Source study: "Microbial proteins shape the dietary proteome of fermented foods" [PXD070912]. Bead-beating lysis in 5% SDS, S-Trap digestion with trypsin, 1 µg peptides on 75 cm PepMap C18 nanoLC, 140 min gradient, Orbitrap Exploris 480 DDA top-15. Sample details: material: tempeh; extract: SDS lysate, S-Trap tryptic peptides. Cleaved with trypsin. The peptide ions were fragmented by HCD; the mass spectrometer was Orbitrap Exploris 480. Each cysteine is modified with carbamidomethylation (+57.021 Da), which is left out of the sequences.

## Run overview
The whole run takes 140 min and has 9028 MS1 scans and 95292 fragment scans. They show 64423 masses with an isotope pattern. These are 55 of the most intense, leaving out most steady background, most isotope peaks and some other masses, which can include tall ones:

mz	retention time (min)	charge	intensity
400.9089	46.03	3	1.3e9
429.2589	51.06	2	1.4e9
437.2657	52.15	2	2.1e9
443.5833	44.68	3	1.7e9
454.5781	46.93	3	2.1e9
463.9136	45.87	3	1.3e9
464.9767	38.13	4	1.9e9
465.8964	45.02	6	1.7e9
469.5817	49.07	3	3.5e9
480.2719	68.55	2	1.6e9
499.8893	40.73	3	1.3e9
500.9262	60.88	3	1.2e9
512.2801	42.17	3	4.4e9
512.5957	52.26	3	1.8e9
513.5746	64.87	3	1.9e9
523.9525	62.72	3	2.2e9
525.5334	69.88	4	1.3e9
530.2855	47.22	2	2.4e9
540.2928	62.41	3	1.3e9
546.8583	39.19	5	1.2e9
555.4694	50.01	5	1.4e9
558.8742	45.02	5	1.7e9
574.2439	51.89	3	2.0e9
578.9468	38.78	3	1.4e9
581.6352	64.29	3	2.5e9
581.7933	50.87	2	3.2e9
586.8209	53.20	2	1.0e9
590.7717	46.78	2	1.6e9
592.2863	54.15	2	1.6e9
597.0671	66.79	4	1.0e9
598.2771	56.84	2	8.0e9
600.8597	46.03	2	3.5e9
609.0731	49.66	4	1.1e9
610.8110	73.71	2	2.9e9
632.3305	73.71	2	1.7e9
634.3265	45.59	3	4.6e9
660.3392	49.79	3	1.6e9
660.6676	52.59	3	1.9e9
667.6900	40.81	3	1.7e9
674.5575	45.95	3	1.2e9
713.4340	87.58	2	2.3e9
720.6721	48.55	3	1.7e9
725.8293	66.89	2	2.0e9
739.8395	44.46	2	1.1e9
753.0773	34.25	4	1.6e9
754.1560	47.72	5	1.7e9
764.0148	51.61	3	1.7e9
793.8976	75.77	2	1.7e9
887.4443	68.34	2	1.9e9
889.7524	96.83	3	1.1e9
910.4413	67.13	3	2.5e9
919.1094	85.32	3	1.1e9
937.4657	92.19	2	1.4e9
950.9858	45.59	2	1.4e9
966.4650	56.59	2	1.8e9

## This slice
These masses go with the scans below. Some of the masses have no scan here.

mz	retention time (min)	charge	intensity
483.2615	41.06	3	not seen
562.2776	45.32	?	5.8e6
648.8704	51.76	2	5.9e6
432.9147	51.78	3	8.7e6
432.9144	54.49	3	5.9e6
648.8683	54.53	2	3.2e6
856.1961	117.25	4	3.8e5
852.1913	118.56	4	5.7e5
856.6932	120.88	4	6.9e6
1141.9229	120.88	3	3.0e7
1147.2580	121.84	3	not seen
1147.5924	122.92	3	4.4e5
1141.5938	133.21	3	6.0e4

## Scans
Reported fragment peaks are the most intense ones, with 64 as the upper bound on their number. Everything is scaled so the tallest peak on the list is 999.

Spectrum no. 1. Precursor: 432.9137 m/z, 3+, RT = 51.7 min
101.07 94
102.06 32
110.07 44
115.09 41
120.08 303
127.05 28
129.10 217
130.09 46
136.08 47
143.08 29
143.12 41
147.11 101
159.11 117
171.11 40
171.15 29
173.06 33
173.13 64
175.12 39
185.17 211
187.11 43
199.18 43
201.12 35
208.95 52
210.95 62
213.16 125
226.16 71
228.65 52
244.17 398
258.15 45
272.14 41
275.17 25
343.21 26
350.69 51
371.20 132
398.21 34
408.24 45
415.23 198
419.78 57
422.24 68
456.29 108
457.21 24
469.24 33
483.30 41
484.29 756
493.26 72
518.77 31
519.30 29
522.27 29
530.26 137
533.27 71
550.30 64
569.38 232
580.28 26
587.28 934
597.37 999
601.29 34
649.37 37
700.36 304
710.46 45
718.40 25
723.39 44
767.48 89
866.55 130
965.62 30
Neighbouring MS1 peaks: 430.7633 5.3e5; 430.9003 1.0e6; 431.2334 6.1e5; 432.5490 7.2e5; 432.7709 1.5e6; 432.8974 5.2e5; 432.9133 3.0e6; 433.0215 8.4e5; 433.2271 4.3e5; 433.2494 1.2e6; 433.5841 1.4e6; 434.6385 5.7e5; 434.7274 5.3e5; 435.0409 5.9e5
Possible peptides:
* DRVIILGDGNPK	near certain
Peak identities: 147.11 y_1, 244.17 y_2, 415.23 y_4, 530.26 y_5, 587.28 y_6, 700.36 y_7, 350.69 y_7(2+), 272.14 b_2, 371.20 b_3, 484.29 b_4, 597.37 b_5, 710.46 b_6, 767.48 b_7, 129.10 y_1-H2O, 130.09 y_1-NH3, 226.16 y_2-H2O, 398.21 y_4-NH3, 518.77 b_10-NH3(2+), 343.21 a_3, 456.29 a_4, 569.38 a_5, 143.12 internal LG-CO, 171.11 internal LG, 173.06 internal GD
Probable co-eluting peptide: LVVSKNKPLVVQFQK (4+, m/z 432.52): 213.16 b_2, 275.17 y_2, 422.24 y_3, 550.30 y_4, 649.37 y_5, 866.55 b_8

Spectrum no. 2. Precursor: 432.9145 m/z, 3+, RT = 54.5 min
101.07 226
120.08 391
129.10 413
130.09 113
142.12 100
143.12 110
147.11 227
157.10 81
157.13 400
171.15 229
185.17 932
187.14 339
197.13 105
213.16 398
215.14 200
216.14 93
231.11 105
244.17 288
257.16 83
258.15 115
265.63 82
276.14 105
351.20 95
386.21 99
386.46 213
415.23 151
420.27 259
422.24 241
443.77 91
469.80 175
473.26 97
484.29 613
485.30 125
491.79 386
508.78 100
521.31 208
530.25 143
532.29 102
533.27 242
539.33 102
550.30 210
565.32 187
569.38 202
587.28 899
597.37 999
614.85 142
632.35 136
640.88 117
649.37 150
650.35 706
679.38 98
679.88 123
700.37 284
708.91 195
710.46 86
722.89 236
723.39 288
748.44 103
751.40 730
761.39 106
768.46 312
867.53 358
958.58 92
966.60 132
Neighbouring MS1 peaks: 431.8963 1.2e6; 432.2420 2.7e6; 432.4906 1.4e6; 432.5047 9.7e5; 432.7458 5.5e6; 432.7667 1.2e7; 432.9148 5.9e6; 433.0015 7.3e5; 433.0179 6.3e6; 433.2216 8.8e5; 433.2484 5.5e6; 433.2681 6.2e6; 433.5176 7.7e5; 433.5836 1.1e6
The same precursor as scan 1, but 3 min later. Shared peaks include that scan's b_5, b_6, y_1, y_2, y_4, y_5, y_6 and y_7.
Possible peptides:
* DRVIILGDGNPK	near certain
Peak identities: 147.11 y_1, 244.17 y_2, 415.23 y_4, 530.25 y_5, 265.63 y_5(2+), 587.28 y_6, 700.37 y_7, 484.29 b_4, 597.37 b_5, 710.46 b_6, 129.10 y_1-H2O, 130.09 y_1-NH3, 569.38 a_5

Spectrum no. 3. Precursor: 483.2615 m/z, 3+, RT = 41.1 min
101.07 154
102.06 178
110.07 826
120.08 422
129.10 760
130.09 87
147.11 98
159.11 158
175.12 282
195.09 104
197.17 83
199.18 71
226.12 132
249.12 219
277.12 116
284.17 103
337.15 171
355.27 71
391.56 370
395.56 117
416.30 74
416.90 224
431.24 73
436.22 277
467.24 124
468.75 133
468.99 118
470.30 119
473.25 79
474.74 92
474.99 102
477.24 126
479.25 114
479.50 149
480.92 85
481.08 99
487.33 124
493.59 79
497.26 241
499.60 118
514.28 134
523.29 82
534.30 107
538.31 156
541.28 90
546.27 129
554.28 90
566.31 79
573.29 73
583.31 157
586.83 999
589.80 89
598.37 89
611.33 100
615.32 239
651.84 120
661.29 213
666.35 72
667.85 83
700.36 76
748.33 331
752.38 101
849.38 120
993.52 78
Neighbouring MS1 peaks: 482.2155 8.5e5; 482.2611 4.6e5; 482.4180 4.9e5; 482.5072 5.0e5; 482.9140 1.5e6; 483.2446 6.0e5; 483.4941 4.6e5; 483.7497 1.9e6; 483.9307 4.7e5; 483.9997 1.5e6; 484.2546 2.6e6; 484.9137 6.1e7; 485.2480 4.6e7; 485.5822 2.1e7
Possible peptides:
* LGVANPEETHPKR	likely
Peak identities: 175.12 y_1, 993.52 y_8, 497.26 y_8(2+), 554.28 y_9(2+), 589.80 y_10(2+), 667.85 y_12(2+), 573.29 b_11(2+), 534.30 b_6-H2O, 102.06 imm(E), 110.07 imm(H)

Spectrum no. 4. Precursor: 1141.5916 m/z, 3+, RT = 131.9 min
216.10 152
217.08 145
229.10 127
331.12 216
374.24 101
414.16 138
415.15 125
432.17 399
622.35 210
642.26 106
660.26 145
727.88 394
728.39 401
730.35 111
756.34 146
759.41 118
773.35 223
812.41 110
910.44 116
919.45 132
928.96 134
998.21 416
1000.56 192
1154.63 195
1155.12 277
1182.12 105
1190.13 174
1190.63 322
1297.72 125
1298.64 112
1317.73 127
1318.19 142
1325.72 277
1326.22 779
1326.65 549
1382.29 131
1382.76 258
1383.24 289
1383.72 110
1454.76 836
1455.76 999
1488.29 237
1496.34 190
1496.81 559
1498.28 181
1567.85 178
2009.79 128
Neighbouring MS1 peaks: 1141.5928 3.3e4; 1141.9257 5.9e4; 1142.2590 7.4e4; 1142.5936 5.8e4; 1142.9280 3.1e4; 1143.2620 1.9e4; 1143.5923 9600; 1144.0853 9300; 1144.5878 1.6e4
Possible peptides:
* TNDTPMIGTLAGANSLLNALPEEVIQHTFNLK	very likely
Peak identities: 374.24 y_3, 622.35 y_5, 759.41 y_6, 1000.56 y_8, 1454.76 y_12, 727.88 y_12(2+), 1567.85 y_13, 1154.63 y_21(2+), 1190.13 y_22(2+), 1325.72 y_25(2+), 216.10 b_2, 331.12 b_3, 432.17 b_4, 660.26 b_6, 773.35 b_7, 414.16 b_4-H2O, 415.15 b_4-NH3, 642.26 b_6-H2O, 756.34 b_7-NH3, 728.39 y_12(2+) M+1, 1190.63 y_22(2+) M+1, 1326.22 y_25(2+) M+1, 1455.76 y_12 M+1

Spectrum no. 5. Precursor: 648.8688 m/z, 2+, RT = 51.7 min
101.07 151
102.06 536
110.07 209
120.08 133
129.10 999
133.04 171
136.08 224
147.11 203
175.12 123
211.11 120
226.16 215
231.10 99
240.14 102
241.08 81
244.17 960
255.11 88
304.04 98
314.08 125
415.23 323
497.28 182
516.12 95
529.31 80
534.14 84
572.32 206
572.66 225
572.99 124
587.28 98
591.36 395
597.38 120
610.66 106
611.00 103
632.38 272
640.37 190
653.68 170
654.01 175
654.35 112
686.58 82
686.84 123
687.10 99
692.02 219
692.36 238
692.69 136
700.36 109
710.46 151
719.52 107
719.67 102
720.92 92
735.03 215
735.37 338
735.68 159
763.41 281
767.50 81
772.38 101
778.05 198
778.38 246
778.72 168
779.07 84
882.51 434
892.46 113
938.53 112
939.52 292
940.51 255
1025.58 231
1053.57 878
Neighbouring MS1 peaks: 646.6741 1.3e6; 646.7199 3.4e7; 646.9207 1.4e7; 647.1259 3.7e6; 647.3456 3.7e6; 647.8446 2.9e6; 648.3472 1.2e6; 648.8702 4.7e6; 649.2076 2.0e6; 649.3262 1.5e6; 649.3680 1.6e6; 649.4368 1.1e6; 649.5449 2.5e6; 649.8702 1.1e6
The same neutral mass as scan 2, at another charge, but 3 min earlier. The peaks in common include that scan's b_5, b_6, y_1, y_2, y_4, y_6 and y_7.
Possible peptides:
* DRVIILGDGNPK	near certain
Peak identities: 147.11 y_1, 244.17 y_2, 415.23 y_4, 587.28 y_6, 700.36 y_7, 591.36 y_11(2+), 597.38 b_5, 710.46 b_6, 882.51 b_8, 939.52 b_9, 1053.57 b_10, 129.10 y_1-H2O, 226.16 y_2-H2O, 255.11 b_2-NH3, 1025.58 a_10

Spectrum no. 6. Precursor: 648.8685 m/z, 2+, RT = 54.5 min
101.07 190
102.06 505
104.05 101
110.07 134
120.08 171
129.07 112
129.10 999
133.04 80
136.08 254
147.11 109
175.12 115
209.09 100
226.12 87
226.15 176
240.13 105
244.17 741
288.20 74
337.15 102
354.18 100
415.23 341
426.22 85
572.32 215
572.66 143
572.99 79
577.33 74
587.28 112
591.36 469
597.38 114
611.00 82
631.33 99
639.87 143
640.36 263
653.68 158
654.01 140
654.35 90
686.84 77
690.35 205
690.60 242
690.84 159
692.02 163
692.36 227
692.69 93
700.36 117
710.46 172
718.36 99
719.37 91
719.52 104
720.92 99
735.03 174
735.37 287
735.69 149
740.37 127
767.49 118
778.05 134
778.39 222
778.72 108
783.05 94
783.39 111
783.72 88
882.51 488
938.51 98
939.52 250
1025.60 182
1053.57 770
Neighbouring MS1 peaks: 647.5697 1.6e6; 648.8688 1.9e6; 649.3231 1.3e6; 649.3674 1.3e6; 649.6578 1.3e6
The same precursor as scan 5, but 3 min later. Shared peaks include scan 5's b_9, b_10, y_1, y_2, y_4, y_6, y_7 and y_11(2+).
Possible peptides:
* DRVIILGDGNPK	near certain
Peak identities: 147.11 y_1, 244.17 y_2, 415.23 y_4, 587.28 y_6, 700.36 y_7, 1025.60 y_10, 591.36 y_11(2+), 710.46 b_6, 882.51 b_8, 939.52 b_9, 1053.57 b_10, 129.10 y_1-H2O, 226.15 y_2-H2O, 354.18 b_3-NH3, 639.87 precursor-H2O(2+), 640.36 precursor-NH3(2+)

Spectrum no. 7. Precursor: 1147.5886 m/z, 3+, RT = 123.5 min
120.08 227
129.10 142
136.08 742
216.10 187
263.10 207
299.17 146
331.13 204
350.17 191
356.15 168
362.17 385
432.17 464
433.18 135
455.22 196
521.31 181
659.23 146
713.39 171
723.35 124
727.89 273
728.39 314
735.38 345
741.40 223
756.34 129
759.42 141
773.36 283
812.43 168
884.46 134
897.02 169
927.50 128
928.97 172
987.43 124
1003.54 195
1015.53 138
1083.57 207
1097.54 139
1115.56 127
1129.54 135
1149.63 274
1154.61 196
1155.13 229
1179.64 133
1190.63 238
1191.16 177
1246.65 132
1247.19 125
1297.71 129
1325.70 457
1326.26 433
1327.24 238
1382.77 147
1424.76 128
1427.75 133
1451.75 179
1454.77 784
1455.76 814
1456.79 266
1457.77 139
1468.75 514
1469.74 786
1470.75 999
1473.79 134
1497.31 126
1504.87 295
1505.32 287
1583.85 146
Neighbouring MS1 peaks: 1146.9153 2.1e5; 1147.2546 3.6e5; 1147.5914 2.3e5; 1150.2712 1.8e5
Possible peptides:
* TNDTPM[+15.9949]IGTLAGAN[+0.9840]SLLNALPEEVIQHTFNLK via the M+1 peak	very likely
Peak identities: 521.31 y_4, 759.42 y_6, 1454.77 y_12, 727.89 y_12(2+), 1155.13 y_21(2+), 1190.63 y_22(2+), 1247.19 y_23(2+), 1297.71 y_24(2+), 1382.77 y_26(2+), 216.10 b_2, 331.13 b_3, 432.17 b_4, 129.10 y_1-H2O, 741.40 y_6-H2O, 659.23 b_6-NH3, 299.17 internal LNA, 356.15 internal PEE, 455.22 internal PEEV, 120.08 imm(F), 728.39 y_12(2+) M+1, 1455.76 y_12 M+1

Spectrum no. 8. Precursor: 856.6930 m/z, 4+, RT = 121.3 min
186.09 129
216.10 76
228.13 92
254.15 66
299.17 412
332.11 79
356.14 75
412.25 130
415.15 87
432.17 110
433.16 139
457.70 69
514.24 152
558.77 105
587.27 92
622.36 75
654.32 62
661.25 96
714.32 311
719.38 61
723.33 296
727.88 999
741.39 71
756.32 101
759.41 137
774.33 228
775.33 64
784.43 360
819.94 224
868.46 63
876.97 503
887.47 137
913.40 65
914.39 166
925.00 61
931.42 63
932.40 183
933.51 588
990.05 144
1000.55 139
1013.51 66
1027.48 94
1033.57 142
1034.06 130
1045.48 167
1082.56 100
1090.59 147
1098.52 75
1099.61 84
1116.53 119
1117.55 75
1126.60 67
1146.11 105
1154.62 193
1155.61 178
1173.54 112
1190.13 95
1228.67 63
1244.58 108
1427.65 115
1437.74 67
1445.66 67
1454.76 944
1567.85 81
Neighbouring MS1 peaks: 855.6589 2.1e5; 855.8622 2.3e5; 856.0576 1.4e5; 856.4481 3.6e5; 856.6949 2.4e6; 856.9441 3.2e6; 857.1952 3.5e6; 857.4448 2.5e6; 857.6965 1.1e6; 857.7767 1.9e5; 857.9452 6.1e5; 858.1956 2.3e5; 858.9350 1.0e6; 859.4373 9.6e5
Against scan 4, the neutral mass is about 0.99 Da heavier. Recurring here: that scan's y_5, y_6, y_8, y_12, y_12(2+), y_13, y_21(2+) and y_22(2+). Shifted by that mass: scan 4's b_3 to 332.11, b_4 to 433.16, b_6 to 661.25, b_7 to 774.33.
Possible peptides:
* TN[+0.9840]DTPMIGTLAGANSLLNALPEEVIQHTFNLK	very likely
Peak identities: 622.36 y_5, 759.41 y_6, 887.47 y_7, 1000.55 y_8, 1228.67 y_10, 1454.76 y_12, 727.88 y_12(2+), 1567.85 y_13, 784.43 y_13(2+), 819.94 y_14(2+), 876.97 y_15(2+), 933.51 y_16(2+), 990.05 y_17(2+), 1033.57 y_18(2+), 1090.59 y_19(2+), 1154.62 y_21(2+), 1190.13 y_22(2+), 332.11 b_3, 433.16 b_4, 661.25 b_6, 774.33 b_7, 932.40 b_9, 1045.48 b_10, 1116.53 b_11, 1173.54 b_12, 1244.58 b_13, 1445.66 b_15, 1437.74 y_12-NH3, 719.38 y_12-NH3(2+), 868.46 y_15-NH3(2+), 925.00 y_16-NH3(2+), 1146.11 y_21-NH3(2+), 415.15 b_4-H2O, 756.32 b_7-H2O, 914.39 b_9-H2O, 1027.48 b_10-H2O, 1098.52 b_11-H2O, 1427.65 b_15-H2O, 186.09 internal AN, 228.13 internal LN, 299.17 internal LNA, 356.14 internal PEE, 412.25 internal LLNA, 514.24 internal QHTF

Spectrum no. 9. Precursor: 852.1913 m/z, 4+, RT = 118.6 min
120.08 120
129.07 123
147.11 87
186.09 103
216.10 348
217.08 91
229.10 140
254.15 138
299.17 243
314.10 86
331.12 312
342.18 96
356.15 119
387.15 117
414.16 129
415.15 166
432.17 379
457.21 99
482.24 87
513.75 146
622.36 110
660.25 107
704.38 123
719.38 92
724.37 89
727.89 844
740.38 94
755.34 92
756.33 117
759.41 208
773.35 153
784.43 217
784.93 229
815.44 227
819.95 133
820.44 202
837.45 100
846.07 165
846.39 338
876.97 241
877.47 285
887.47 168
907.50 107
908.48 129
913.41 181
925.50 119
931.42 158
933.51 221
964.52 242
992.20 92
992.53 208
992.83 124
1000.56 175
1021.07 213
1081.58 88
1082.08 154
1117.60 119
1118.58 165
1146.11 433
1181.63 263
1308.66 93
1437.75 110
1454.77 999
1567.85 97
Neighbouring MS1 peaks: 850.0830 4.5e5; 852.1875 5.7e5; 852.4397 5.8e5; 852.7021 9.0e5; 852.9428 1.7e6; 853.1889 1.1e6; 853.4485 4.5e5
Compared with scan 4, the neutral mass is about 17.02 Da lighter. Recurring here: that scan's b_4, b_7, y_5, y_6, y_8, y_12, y_12(2+) and y_13. Shifted by that mass, divided by the ion's charge: that scan's y_21(2+) to 1146.11, y_22(2+) to 1181.63.
Possible peptides:
* TNDTPMIGTLAGAN[-17.0265]SLLNALPEEVIQHTFNLK	likely
Peak identities: 147.11 y_1, 622.36 y_5, 759.41 y_6, 887.47 y_7, 1000.56 y_8, 1454.77 y_12, 727.89 y_12(2+), 1567.85 y_13, 784.43 y_13(2+), 819.95 y_14(2+), 876.97 y_15(2+), 933.51 y_16(2+), 1082.08 y_19(2+), 1117.60 y_20(2+), 1146.11 y_21(2+), 1181.63 y_22(2+), 992.20 y_28(3+), 216.10 b_2, 331.12 b_3, 432.17 b_4, 773.35 b_7, 931.42 b_9, 1437.75 y_12-NH3, 719.38 y_12-NH3(2+), 314.10 b_3-NH3, 414.16 b_4-H2O, 415.15 b_4-NH3, 755.34 b_7-H2O, 756.33 b_7-NH3, 913.41 b_9-H2O, 129.07 internal AG, 186.09 internal NA, 229.10 internal PM, 299.17 internal LNA, 342.18 internal PMI, 356.15 internal PEE, 120.08 imm(F), 784.93 y_13(2+) M+1, 820.44 y_14(2+) M+1, 877.47 y_15(2+) M+1, 992.53 y_28(3+) M+1

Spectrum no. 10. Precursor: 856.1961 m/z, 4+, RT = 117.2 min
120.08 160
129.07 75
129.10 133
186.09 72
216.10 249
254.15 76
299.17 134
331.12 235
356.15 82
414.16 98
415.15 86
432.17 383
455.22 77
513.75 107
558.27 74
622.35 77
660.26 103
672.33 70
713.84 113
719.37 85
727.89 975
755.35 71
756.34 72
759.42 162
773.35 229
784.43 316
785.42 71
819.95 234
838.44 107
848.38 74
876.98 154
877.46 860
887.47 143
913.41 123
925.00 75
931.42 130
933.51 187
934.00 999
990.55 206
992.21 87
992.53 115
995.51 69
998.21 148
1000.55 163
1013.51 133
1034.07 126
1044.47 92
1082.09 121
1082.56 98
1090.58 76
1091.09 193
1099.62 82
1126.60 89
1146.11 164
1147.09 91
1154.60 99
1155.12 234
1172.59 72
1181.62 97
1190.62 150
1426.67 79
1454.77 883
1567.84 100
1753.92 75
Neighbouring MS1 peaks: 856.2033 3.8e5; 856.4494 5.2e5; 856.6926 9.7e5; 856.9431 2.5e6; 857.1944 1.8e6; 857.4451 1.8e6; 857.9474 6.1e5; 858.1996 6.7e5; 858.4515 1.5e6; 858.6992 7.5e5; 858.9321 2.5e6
Possible peptides: not identified

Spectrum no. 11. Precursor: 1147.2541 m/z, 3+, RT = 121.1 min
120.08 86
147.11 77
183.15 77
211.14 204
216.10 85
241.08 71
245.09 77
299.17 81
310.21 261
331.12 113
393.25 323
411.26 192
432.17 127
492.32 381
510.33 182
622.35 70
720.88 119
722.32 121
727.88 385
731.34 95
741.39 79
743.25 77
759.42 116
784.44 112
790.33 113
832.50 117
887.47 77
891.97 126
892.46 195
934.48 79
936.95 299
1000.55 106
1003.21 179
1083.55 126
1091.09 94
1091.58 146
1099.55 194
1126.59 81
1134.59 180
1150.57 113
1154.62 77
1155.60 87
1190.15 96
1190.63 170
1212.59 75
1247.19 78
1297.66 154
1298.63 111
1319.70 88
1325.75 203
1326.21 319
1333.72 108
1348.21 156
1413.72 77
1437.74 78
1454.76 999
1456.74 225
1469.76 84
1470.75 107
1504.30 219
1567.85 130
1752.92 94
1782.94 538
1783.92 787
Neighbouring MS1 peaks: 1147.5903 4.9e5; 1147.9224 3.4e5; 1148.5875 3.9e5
Against scan 8, the neutral mass is about 16.00 Da heavier. The peaks in common include that scan's y_5, y_6, y_7, y_8, y_12, y_12(2+), y_13 and y_13(2+).
Possible peptides:
* TNDTPM[+15.9949]IGTLAGAN[+0.9840]SLLNALPEEVIQHTFNLK	very likely
Peak identities: 147.11 y_1, 622.35 y_5, 759.42 y_6, 887.47 y_7, 1000.55 y_8, 1454.76 y_12, 727.88 y_12(2+), 1567.85 y_13, 784.44 y_13(2+), 1752.92 y_15, 1091.09 y_19(2+), 1126.59 y_20(2+), 1190.63 y_22(2+), 1247.19 y_23(2+), 1326.21 y_25(2+), 216.10 b_2, 331.12 b_3, 432.17 b_4, 1437.74 y_12-NH3, 299.17 internal LNA, 120.08 imm(F), 1091.58 y_19(2+) M+1

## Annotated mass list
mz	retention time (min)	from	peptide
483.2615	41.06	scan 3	LGVANPEETHPKR (uncertain)
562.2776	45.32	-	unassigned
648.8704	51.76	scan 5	DRVIILGDGNPK
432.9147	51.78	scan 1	DRVIILGDGNPK
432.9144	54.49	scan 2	DRVIILGDGNPK
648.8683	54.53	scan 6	DRVIILGDGNPK
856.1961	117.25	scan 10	unassigned
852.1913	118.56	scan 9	TNDTPMIGTLAGAN[-17.0265]SLLNALPEEVIQHTFNLK (uncertain)
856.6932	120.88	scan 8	TN[+0.9840]DTPMIGTLAGANSLLNALPEEVIQHTFNLK
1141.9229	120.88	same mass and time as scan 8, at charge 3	TN[+0.9840]DTPMIGTLAGANSLLNALPEEVIQHTFNLK
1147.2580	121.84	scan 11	TNDTPM[+15.9949]IGTLAGAN[+0.9840]SLLNALPEEVIQHTFNLK
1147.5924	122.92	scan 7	TNDTPM[+15.9949]IGTLAGAN[+0.9840]SLLNALPEEVIQHTFNLK via the M+1 peak
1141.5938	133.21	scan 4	TNDTPMIGTLAGANSLLNALPEEVIQHTFNLK